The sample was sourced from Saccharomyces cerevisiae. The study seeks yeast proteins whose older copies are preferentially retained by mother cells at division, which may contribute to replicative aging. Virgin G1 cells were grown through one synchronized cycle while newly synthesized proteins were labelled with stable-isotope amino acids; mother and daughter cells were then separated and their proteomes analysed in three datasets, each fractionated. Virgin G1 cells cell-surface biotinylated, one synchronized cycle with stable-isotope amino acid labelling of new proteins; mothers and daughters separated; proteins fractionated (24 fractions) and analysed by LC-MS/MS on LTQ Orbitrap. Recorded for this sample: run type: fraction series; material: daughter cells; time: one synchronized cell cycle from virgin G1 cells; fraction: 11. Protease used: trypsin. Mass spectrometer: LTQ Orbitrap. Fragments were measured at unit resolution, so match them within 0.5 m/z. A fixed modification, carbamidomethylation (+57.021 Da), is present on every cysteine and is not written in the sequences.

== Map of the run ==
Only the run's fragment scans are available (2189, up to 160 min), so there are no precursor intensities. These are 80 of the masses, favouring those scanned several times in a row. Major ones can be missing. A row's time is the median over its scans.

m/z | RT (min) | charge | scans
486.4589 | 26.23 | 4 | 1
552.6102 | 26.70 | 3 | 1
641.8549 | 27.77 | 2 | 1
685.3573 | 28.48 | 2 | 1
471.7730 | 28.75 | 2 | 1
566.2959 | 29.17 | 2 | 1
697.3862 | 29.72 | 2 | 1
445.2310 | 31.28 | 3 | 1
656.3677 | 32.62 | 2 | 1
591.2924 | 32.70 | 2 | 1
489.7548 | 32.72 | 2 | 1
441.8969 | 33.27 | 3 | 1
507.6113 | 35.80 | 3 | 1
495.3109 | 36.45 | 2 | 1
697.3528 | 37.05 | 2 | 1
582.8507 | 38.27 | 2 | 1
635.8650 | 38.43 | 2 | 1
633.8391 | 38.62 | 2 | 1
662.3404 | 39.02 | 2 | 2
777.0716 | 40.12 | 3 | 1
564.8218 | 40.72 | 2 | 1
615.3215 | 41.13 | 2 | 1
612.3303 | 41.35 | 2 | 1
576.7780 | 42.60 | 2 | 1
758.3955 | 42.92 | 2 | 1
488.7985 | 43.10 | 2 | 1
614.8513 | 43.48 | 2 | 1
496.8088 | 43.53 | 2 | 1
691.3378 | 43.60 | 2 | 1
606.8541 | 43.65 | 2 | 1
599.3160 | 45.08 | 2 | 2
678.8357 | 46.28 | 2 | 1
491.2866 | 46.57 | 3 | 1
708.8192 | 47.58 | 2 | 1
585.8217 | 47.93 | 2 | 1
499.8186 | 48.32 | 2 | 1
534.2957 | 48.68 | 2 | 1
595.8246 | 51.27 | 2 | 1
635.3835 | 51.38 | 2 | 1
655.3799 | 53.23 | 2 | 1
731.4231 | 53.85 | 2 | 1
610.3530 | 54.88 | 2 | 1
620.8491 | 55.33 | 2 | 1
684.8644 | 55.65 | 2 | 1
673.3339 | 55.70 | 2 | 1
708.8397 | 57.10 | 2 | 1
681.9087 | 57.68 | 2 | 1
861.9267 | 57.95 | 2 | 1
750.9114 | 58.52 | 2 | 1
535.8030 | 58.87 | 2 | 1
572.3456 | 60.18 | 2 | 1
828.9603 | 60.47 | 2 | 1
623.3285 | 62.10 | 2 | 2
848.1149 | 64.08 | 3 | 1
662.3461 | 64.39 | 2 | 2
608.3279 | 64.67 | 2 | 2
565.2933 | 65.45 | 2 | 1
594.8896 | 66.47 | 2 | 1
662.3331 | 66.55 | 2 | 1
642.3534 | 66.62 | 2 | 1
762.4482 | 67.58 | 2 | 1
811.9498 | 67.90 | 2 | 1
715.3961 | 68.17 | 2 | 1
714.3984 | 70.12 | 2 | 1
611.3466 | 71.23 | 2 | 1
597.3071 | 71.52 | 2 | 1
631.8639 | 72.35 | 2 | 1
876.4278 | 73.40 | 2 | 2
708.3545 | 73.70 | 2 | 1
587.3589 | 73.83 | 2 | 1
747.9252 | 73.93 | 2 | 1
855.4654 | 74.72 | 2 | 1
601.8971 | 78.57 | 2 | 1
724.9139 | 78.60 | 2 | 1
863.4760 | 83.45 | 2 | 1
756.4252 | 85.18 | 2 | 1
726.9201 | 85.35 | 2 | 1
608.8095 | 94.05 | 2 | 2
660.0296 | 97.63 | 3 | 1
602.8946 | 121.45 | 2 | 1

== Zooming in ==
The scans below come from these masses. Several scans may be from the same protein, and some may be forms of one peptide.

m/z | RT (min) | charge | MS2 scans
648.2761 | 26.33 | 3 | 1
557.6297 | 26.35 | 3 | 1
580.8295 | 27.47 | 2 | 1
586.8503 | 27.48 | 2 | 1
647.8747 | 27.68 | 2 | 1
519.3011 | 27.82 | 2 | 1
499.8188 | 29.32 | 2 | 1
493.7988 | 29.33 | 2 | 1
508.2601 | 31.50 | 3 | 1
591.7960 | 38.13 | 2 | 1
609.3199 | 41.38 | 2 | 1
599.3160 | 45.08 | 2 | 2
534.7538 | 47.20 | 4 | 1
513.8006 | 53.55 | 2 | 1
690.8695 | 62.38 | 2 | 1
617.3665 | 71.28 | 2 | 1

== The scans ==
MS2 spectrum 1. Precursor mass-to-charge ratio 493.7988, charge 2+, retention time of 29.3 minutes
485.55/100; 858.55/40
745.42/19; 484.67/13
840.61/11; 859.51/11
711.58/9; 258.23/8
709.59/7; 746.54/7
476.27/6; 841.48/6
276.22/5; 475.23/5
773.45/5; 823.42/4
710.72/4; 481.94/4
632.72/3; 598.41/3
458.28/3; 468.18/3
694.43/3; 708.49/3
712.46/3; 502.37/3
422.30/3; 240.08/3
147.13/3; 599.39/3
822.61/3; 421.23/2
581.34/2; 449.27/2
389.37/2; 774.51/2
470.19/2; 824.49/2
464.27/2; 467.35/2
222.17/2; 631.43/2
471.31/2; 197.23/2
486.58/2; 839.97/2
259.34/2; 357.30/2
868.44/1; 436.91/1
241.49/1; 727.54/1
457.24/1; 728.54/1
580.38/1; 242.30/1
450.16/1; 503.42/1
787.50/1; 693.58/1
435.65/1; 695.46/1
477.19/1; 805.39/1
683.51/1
First choice: KLNELIEK (99%)
Protein: Heat shock protein homolog SSE1 (SSE1, P32589)
Ions assigned: y1 (147.13), y2-H2O (258.23), y2 (276.22), y3 (389.37), parent-H2O 2+ (484.67), y4 (502.37), y4 13C (503.42), b5-NH3 (581.34), b5 (598.41), b6-NH3 (694.43), b6-NH3 13C (695.46), b6 (711.58), b6 13C (712.46), y6 (745.42), y6 13C (746.54), b7-H2O (822.61), b7-NH3 (823.42), b7-NH3 13C (824.49), b7 (840.61), y7 (858.55), y7 13C (859.51)

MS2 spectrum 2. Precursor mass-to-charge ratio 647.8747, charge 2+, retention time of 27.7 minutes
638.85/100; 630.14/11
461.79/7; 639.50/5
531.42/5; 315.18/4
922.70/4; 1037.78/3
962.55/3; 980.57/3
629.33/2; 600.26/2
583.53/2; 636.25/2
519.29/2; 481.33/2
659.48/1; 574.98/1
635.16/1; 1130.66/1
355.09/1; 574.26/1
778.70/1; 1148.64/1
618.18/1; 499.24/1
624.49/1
First choice: EQDGSLK[+6.0201]PLPAK[+6.0201] (99%)
Protein: Alanine--tRNA ligase, mitochondrial (ALA1, P40825)
Ions assigned: y9 2+ (461.79), y5 (531.42), y11 2+ (583.53), b6 (630.14), parent-H2O 2+ (638.85), y9 (922.70), y10 (1037.78)

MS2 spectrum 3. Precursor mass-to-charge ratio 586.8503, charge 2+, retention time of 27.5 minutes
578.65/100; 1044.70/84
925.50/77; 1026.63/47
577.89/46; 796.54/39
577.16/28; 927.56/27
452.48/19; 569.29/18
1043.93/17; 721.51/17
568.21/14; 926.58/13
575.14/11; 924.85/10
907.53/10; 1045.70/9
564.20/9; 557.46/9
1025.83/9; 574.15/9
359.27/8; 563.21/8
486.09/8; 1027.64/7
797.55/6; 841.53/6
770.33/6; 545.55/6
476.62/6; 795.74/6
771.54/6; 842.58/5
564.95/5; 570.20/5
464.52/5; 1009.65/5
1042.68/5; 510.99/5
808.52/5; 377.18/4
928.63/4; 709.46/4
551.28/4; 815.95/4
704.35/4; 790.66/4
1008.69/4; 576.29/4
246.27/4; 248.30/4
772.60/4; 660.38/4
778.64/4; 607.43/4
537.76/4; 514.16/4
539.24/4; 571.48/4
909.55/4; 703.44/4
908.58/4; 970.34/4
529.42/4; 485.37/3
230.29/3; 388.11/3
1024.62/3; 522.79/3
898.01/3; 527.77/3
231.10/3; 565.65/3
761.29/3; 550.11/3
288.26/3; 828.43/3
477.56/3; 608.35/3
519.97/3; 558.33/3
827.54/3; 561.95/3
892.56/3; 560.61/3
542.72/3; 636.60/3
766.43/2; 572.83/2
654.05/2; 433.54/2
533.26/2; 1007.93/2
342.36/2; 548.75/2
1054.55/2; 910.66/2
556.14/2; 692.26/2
First choice: K[+6.0201]LESQESLVK[+6.0201] (99%)
Protein: 26S proteasome regulatory subunit RPN5 (RPN5, Q12250)
Ions assigned: b2-H2O (230.29), b2 (248.30), b3-H2O (359.27), y4 (452.48), parent-H2O 2+ (577.89), b6-H2O (703.44), y6 (709.46), b6 (721.51), y7 (796.54), y7 13C (797.55), b7 (808.52), y8-H2O (907.53), y8 (925.50), y8 13C (926.58)

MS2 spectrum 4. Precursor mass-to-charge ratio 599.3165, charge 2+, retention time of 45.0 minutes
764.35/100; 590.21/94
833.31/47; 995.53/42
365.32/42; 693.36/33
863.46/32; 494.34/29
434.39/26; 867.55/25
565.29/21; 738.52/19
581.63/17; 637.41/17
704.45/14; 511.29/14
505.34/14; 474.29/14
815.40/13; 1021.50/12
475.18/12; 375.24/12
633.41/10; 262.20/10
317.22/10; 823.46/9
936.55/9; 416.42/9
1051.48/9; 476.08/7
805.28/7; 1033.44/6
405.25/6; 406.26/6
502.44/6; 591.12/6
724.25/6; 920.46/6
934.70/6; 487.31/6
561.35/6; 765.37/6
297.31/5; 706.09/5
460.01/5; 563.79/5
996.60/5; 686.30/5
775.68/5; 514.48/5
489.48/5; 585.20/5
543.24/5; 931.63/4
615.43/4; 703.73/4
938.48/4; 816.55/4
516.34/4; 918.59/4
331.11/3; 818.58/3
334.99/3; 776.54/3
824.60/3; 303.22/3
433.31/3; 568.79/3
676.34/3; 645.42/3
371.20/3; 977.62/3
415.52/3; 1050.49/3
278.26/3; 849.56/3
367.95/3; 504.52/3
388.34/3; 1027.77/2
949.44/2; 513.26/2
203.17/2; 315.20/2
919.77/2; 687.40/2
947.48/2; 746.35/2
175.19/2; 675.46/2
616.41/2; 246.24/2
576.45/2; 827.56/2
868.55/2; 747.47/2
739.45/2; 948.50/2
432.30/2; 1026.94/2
First choice: M[+15.9949]NLVSNEQIK[+6.0201] (80%)
Protein: Ribonuclease 3 (RNT1, Q02555), if the peptide is right
Ions assigned: b2 (262.20), b3 (375.24), b4 (474.29), y4-H2O (505.34), b5-H2O (543.24), b5 (561.35), parent-H2O 2+ (590.21), y5 (637.41), b6 (675.46), y7 (823.46), y7 13C (824.60), y8-H2O (918.59), y8-H2O 13C (919.77), y8 (936.55)

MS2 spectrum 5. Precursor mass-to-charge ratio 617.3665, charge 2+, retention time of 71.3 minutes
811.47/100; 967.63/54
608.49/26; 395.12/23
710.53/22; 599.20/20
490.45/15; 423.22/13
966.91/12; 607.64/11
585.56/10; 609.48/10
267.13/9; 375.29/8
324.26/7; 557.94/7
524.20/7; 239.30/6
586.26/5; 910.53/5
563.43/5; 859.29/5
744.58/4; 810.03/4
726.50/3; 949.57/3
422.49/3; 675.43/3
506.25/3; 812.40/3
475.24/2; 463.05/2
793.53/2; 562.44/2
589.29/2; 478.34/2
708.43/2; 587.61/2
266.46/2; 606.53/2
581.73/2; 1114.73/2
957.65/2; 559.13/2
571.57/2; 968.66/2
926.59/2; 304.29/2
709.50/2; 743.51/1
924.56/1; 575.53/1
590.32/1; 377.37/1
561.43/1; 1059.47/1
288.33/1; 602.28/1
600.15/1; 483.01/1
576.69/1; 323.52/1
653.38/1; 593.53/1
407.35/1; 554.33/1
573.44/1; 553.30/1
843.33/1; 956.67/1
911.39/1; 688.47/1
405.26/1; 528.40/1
First choice: not identified

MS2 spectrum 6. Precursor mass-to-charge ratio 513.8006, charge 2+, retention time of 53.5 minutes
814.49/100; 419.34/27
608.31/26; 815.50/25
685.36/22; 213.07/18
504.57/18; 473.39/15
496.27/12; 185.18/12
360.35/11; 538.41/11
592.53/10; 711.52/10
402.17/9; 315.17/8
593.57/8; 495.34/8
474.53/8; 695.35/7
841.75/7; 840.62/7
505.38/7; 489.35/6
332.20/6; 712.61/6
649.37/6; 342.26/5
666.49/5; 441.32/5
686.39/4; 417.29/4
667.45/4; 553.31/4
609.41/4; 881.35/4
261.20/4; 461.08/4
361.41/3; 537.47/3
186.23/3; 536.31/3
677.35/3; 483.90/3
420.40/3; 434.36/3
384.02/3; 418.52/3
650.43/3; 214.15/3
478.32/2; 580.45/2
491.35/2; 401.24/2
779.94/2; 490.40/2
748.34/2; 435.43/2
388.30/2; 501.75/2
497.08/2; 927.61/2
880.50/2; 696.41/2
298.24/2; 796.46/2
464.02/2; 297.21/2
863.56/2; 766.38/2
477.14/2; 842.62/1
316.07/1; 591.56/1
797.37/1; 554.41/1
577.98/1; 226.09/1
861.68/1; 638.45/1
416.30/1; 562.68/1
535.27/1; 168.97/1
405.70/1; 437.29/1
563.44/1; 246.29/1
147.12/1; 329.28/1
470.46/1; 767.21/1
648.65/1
First choice: VIEFLSANK[+6.0201] (95%)
Protein: Heat shock protein 60, mitochondrial (HSP60, P19882)
Ions assigned: a2 (185.18), b2 or y4 2+ (213.07), b3 (342.26), b4 (489.35), b4 13C (490.40), y5 (538.41), y6 (685.36), y6 13C (686.39), y7 (814.49), y7 13C (815.50)

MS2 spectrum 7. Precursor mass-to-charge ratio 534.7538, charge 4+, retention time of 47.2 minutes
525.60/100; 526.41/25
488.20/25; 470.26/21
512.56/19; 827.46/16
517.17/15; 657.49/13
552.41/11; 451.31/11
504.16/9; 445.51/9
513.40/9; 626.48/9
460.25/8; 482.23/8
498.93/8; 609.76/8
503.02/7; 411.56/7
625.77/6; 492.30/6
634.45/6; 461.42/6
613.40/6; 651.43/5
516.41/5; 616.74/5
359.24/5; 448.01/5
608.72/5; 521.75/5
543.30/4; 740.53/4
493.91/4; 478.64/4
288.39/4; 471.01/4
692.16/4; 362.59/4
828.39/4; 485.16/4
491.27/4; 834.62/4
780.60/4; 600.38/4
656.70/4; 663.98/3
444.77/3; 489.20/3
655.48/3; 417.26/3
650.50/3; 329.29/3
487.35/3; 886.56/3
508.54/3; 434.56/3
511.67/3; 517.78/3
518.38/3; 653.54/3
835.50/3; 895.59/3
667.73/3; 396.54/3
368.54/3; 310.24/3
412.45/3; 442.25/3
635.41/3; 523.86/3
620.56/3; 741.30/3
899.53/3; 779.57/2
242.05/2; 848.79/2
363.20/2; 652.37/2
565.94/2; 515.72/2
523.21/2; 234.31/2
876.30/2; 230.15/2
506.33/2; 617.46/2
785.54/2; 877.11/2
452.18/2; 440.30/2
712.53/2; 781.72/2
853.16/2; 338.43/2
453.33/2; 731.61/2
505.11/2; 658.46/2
First choice: HGHNETDQPSFTQPLMYK[+6.0201] (98%)
Protein: 2-oxoglutarate dehydrogenase, mitochondrial (KGD1, P20967)
Ions assigned: b12 3+ or b8-H2O 2+ (451.31), b8 2+ (460.25), y8 2+ (517.17), b10 2+ (552.41), y5 (657.49), y5 13C (658.46), y7 (886.56)

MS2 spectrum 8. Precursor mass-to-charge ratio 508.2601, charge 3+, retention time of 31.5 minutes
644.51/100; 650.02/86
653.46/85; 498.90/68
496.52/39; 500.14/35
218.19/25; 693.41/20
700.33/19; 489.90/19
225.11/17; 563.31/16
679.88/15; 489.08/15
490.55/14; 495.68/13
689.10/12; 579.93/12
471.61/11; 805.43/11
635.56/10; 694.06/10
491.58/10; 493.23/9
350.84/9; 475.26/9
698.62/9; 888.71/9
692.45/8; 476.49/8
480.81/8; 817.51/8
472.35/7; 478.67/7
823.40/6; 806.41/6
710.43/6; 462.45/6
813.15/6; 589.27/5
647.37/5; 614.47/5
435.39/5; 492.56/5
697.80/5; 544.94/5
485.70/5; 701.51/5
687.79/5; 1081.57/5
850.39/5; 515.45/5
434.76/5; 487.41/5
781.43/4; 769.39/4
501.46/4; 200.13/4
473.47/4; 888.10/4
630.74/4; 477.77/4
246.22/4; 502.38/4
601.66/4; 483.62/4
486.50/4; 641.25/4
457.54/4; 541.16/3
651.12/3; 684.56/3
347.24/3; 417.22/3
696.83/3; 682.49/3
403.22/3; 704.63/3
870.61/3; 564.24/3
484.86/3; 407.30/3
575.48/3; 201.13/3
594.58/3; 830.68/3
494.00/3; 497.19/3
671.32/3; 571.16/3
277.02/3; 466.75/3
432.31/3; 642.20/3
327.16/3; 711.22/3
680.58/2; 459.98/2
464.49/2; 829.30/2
First choice: HSPIFQIHSEEAK (99%)
Protein: Protein ZDS2 (ZDS2, P54786)
Ions assigned: y2 (218.19), b2 (225.11), y3 (347.24), y6 2+ (350.84), b4 (435.39), y8 2+ or b8-H2O 2+ (471.61), y5 (563.31), b10-H2O 2+ (579.93), b11-H2O 2+ (644.51), y11 2+ (650.02), b11 2+ (653.46), b12-H2O 2+ (679.88), b12 2+ (689.10), y12 2+ (693.41), y6 (700.33), y6 13C (701.51), b6 (710.43), b7-H2O (805.43), b7-H2O 13C (806.41), b7 (823.40)

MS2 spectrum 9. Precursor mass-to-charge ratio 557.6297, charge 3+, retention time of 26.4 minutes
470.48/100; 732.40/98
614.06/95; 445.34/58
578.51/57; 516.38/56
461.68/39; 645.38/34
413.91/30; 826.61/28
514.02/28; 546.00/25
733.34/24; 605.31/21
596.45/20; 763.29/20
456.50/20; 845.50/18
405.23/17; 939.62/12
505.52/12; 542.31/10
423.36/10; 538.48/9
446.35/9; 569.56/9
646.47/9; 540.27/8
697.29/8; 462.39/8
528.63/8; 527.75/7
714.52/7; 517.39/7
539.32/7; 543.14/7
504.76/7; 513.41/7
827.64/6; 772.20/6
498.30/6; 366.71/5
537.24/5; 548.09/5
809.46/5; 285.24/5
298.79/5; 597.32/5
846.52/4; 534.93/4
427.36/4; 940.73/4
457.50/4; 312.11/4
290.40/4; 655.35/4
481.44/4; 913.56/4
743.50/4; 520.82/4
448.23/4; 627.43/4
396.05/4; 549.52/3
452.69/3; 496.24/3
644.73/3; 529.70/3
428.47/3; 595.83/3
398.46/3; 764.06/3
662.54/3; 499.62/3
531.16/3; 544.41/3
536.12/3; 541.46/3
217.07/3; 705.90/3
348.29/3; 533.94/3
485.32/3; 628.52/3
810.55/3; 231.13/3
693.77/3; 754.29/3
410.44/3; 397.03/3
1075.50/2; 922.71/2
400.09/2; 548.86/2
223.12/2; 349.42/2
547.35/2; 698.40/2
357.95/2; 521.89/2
First choice: KRPVDTEISEAPSNK (99%)
Protein: Ubiquitin-activating enzyme E1-like (UBA2, P52488)
Ions assigned: b2 (285.24), y3 (348.29), b7 2+ (413.91), y8 2+ (423.36), y4-H2O (427.36), y4 (445.34), y4 13C (446.35), b8 2+ (470.48), b4 (481.44), y5-H2O (498.30), b9 2+ (514.02), y5 (516.38), y5 13C (517.39), y10 2+ (538.48), b10-H2O 2+ (569.56), b10 2+ (578.51), y11 2+ (595.83), b5 (596.45), b5 13C (597.32), b11 2+ (614.06), y6-H2O (627.43), y6 (645.38), y6 13C (646.47), y7 (732.40), y7 13C (733.34), b14 2+ or y14-H2O 2+ (763.29), b7 (826.61), b7 13C (827.64), y8 (845.50), y8 13C (846.52), b8 (939.62), b8 13C (940.73)

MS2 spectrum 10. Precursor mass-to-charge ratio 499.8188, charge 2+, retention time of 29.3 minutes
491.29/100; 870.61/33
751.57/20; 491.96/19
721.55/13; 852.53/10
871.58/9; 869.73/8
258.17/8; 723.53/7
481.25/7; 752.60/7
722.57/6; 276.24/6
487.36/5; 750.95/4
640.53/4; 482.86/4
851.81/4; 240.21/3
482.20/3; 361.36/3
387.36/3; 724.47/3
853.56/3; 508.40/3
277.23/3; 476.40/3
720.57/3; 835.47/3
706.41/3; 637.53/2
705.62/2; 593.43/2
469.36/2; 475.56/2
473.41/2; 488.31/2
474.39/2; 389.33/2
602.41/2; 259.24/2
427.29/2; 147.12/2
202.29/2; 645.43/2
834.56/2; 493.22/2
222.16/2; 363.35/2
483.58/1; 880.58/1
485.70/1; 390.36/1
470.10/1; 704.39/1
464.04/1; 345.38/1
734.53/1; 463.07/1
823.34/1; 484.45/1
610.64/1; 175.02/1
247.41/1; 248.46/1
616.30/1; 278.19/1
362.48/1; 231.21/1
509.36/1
First choice: not identified

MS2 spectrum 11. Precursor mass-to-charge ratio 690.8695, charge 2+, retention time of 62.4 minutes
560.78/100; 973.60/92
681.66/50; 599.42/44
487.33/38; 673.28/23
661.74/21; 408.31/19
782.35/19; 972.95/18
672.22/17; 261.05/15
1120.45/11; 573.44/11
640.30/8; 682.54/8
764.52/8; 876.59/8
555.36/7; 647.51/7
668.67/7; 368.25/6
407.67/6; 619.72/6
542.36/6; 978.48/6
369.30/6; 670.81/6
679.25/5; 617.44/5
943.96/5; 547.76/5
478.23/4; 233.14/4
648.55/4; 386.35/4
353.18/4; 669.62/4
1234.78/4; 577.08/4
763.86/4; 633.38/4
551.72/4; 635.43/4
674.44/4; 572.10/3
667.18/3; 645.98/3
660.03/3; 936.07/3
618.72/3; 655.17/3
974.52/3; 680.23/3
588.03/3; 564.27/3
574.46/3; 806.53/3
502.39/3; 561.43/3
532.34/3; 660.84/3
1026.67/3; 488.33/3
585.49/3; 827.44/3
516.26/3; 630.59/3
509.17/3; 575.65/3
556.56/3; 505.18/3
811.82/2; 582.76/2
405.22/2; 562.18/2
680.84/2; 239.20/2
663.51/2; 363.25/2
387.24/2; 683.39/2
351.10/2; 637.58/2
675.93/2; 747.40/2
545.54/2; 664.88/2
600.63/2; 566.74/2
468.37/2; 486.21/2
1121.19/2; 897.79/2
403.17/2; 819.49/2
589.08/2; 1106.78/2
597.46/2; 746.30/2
First choice: none found

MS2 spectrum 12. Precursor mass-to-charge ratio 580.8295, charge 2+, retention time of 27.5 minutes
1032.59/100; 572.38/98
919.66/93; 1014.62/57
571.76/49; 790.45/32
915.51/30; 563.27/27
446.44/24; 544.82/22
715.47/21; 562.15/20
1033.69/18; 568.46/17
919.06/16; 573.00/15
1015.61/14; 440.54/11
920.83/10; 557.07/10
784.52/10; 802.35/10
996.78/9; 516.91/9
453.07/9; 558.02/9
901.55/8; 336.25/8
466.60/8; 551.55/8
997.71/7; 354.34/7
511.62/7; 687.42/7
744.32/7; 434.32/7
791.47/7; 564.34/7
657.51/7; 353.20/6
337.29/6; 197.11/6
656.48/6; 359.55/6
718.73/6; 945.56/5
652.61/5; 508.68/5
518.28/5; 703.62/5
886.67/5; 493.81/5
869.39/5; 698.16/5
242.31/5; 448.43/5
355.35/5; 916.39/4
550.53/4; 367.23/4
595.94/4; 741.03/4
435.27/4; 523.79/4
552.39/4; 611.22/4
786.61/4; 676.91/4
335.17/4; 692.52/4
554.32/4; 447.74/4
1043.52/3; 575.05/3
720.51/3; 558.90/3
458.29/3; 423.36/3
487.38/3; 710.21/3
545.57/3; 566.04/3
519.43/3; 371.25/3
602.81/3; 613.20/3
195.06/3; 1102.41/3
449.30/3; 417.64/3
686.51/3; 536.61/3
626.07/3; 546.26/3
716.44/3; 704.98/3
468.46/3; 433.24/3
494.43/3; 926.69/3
First choice: KLESQESLVK (99%)
Protein: 26S proteasome regulatory subunit RPN5 (RPN5, Q12250)
Ions assigned: b2 (242.31), b3-H2O (353.20), b3-NH3 (354.34), b3 (371.25), y4 (446.44), b4 (458.29), y9 2+ (516.91), b5-H2O (568.46), parent-H2O 2+ (571.76), b6 (715.47), b6 13C (716.44), b7-H2O (784.52), y7 (790.45), y7 13C (791.47), b7 (802.35), y8-H2O (901.55), b8 (915.51), b8 13C (916.39), y8 (919.66), y8 13C (920.83), b9 (1014.62), b9 13C (1015.61), y9 (1032.59), y9 13C (1033.69)

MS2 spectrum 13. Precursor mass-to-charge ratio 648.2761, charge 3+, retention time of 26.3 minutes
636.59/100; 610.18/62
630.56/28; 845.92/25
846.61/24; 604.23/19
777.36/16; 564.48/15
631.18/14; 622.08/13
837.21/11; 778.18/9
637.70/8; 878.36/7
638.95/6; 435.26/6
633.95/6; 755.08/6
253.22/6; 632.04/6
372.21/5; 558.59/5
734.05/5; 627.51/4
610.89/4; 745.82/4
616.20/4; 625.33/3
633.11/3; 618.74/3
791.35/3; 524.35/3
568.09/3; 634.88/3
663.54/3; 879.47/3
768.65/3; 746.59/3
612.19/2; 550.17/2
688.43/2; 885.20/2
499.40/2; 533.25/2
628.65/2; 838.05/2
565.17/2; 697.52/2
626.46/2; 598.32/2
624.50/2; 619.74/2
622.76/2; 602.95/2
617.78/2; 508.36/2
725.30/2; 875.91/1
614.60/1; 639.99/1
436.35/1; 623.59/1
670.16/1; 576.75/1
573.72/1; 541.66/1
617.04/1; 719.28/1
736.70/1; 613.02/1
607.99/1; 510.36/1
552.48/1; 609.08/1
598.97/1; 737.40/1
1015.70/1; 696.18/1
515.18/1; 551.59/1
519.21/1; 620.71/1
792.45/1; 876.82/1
First choice: DHHSNYSSHSQIDMER (99%)
Protein: Vacuolar membrane protease (PFF1, P38244) (or a close relative)
Ions assigned: b2 (253.22), b3-H2O (372.21), y3 (435.26), y3 13C (436.35), y4 (550.17), y14 3+ (564.48), y15-H2O 3+ (604.23), y15 3+ (610.18), y5 (663.54), b12 2+ (697.52), y12 2+ (734.05), b13 2+ (755.08), y13 2+ (777.36), y6 (791.35), y6 13C (792.45), y14-H2O 2+ or y14-NH3 2+ (837.21), y14 2+ (845.92), y7 (878.36), y7 13C (879.47)

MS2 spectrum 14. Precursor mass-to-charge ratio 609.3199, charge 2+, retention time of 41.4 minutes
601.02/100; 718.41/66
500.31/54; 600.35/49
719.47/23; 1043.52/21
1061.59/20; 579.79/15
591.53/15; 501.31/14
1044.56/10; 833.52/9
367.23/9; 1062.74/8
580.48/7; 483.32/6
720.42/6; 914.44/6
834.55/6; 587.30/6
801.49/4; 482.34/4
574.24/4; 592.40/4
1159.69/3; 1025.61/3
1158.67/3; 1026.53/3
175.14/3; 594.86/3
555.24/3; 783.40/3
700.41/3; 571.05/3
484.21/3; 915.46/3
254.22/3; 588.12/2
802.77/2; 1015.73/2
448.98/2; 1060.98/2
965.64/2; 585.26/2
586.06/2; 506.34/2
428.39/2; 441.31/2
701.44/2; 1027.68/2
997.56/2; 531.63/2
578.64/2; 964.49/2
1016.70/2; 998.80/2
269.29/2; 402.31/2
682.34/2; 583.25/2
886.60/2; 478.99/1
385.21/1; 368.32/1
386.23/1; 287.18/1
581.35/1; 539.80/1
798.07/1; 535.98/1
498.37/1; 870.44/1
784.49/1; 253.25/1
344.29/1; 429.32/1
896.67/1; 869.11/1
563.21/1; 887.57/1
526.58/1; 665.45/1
First choice: RPMDLSTIER (99%)
Protein: Bromodomain-containing factor 1 (BDF1, P35817)
Ions assigned: y1 (175.14), b2 (254.22), b3-H2O (367.23), b4-H2O (482.34), b4-NH3 (483.32), b4-NH3 13C (484.21), b4 (500.31), y5-H2O (587.30), y5-H2O 13C (588.12), parent-H2O 2+ (600.35), y6 (718.41), y6 13C (719.47), b7-H2O (783.40), b7 (801.49), y7 (833.52), y7 13C (834.55), b8 (914.44), b8 13C (915.46), b9-H2O (1025.61), b9 (1043.52), y9 (1061.59), y9 13C (1062.74)

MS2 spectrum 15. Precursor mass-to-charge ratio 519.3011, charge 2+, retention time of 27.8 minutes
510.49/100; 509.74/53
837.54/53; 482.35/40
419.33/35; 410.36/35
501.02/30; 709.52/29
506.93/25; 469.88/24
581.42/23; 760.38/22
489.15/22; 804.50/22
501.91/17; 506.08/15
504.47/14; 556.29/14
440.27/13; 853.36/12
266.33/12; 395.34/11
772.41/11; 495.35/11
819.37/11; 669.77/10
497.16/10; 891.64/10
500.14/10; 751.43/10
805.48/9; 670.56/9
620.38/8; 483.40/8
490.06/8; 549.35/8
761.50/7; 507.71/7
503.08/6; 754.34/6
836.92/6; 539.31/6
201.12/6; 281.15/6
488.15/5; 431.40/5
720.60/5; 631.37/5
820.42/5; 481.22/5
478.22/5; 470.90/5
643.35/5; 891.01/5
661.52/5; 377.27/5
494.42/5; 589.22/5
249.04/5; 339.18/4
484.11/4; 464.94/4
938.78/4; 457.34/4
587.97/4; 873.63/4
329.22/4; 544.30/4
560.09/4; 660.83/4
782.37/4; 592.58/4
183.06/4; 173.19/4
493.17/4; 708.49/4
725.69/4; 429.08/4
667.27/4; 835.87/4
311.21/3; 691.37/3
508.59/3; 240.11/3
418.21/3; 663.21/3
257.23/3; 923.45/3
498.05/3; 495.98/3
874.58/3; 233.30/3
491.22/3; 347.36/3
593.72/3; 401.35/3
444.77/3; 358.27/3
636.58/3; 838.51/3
First choice: VTQQVSELK[+6.0201] (99%)
Protein: Tryptophan--tRNA ligase, cytoplasmic (WRS1, Q12109)
Ions assigned: a2 (173.19), b2 (201.12), y2 (266.33), b3-H2O (311.21), b3 (329.22), y3-H2O (377.27), y3 (395.34), y7-H2O 2+ (410.36), y7 2+ (419.33), b4-NH3 (440.27), b4 (457.34), y8 2+ (469.88), y4 (482.35), y4 13C (483.40), parent-H2O 2+ (510.49), b5-NH3 (539.31), b5 (556.29), y5 (581.42), b6 (643.35), y6 (709.52), b7 (772.41), y7 (837.54), y7 13C (838.51)

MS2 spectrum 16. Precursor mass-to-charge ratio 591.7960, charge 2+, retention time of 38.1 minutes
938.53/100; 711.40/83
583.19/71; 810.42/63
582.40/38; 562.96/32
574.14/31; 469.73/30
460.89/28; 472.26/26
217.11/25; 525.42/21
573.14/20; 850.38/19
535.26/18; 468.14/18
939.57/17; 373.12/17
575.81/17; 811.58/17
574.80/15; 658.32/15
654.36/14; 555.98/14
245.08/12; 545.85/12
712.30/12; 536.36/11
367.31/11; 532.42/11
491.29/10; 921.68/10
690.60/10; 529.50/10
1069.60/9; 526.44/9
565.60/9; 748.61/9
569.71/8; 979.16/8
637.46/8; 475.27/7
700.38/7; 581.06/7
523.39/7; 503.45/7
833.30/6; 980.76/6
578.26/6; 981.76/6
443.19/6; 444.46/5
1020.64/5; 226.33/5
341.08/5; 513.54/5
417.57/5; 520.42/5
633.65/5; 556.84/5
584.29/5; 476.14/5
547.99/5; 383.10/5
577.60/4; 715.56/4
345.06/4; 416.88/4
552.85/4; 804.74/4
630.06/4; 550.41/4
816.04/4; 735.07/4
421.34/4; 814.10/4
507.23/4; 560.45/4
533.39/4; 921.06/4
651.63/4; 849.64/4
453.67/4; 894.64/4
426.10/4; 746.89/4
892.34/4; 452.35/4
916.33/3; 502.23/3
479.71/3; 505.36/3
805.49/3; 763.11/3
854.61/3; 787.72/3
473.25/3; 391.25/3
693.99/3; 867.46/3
First choice: IMQVGEGTYGK (99%)
Protein: CTD kinase subunit alpha (CTK1, Q03957)
Ions assigned: a2 (217.11), b2 (245.08), y3 (367.31), b3 (373.12), y4 (468.14), y9 2+ (469.73), b4 (472.26), b4 13C (473.25), y5-H2O (507.23), y5 (525.42), y5 13C (526.44), y10 2+ (535.26), parent-H2O 2+ (583.19), y6 (654.36), b6 (658.32), y7 (711.40), y7 13C (712.30), y8 (810.42), y8 13C (811.58), y9 (938.53), y9 13C (939.57), y10 (1069.60)

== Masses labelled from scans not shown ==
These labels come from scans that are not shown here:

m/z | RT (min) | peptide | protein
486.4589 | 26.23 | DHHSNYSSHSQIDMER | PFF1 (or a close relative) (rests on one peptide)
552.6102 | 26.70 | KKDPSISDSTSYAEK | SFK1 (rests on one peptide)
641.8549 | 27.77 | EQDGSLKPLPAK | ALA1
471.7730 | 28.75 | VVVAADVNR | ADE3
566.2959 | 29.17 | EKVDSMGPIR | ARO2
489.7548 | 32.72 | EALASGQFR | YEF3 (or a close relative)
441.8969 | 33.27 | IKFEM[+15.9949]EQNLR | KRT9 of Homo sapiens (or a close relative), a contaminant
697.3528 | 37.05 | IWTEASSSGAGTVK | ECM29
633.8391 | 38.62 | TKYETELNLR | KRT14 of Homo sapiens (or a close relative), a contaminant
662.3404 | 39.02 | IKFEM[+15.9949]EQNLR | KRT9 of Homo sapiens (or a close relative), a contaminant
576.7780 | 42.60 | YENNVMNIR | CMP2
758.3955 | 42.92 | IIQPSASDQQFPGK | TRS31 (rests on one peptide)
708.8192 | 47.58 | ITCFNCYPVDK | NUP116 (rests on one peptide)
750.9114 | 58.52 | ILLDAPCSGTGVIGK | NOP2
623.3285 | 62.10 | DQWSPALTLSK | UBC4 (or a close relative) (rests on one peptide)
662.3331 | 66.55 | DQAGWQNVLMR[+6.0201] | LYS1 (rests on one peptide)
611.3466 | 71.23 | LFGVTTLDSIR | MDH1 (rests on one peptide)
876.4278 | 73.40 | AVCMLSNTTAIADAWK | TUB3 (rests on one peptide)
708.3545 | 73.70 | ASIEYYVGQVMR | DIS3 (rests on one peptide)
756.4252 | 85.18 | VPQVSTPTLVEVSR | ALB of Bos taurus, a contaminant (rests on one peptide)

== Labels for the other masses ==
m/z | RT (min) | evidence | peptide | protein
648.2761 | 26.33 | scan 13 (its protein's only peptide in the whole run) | DHHSNYSSHSQIDMER | PFF1 (or a close relative) (rests on one peptide)
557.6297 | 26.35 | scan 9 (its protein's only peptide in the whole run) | KRPVDTEISEAPSNK | UBA2 (rests on one peptide)
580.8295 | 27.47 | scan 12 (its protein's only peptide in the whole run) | KLESQESLVK | RPN5 (rests on one peptide)
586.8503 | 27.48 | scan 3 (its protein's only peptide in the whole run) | K[+6.0201]LESQESLVK[+6.0201] | RPN5 (rests on one peptide)
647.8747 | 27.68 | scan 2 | EQDGSLK[+6.0201]PLPAK[+6.0201] | ALA1
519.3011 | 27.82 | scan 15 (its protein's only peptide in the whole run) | VTQQVSELK[+6.0201] | WRS1 (rests on one peptide)
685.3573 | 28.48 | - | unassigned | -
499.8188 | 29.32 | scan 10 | unassigned | -
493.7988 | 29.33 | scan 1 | KLNELIEK | SSE1
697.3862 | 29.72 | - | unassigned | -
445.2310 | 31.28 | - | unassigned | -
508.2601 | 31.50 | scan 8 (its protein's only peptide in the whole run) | HSPIFQIHSEEAK | ZDS2 (rests on one peptide)
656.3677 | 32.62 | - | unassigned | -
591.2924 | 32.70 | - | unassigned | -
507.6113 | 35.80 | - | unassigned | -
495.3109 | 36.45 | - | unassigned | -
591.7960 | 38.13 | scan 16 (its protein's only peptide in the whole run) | IMQVGEGTYGK | CTK1 (rests on one peptide)
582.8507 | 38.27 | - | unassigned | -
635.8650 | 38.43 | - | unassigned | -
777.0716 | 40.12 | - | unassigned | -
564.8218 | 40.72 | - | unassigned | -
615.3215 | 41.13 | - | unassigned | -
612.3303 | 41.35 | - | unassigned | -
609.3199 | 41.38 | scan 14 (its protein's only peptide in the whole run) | RPMDLSTIER | BDF1 (rests on one peptide)
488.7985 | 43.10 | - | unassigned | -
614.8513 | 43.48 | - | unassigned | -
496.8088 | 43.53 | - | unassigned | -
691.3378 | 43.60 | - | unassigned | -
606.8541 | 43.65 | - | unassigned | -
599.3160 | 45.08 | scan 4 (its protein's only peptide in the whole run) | M[+15.9949]NLVSNEQIK[+6.0201] (uncertain) | RNT1, if the peptide is right (rests on one peptide)
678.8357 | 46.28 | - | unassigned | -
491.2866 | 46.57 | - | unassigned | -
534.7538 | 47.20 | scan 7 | HGHNETDQPSFTQPLMYK[+6.0201] | KGD1
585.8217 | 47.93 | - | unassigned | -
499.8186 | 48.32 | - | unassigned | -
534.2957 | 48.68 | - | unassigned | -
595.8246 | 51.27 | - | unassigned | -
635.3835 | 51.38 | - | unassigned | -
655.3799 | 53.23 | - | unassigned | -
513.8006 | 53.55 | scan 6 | VIEFLSANK[+6.0201] | HSP60
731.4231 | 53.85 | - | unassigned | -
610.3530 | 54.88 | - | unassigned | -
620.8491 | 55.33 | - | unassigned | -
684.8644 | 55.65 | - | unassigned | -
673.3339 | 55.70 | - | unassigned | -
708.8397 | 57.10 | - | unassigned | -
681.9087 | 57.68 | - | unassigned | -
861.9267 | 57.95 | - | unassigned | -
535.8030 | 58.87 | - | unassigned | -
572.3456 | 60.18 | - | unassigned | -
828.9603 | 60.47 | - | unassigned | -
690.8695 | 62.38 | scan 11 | unassigned | -
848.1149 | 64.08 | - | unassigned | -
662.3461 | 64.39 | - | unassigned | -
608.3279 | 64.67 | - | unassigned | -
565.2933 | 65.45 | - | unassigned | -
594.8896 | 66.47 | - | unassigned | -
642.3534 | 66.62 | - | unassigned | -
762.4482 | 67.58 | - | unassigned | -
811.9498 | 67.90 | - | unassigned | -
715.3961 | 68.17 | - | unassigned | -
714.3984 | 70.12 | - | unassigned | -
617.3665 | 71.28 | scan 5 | unassigned | -
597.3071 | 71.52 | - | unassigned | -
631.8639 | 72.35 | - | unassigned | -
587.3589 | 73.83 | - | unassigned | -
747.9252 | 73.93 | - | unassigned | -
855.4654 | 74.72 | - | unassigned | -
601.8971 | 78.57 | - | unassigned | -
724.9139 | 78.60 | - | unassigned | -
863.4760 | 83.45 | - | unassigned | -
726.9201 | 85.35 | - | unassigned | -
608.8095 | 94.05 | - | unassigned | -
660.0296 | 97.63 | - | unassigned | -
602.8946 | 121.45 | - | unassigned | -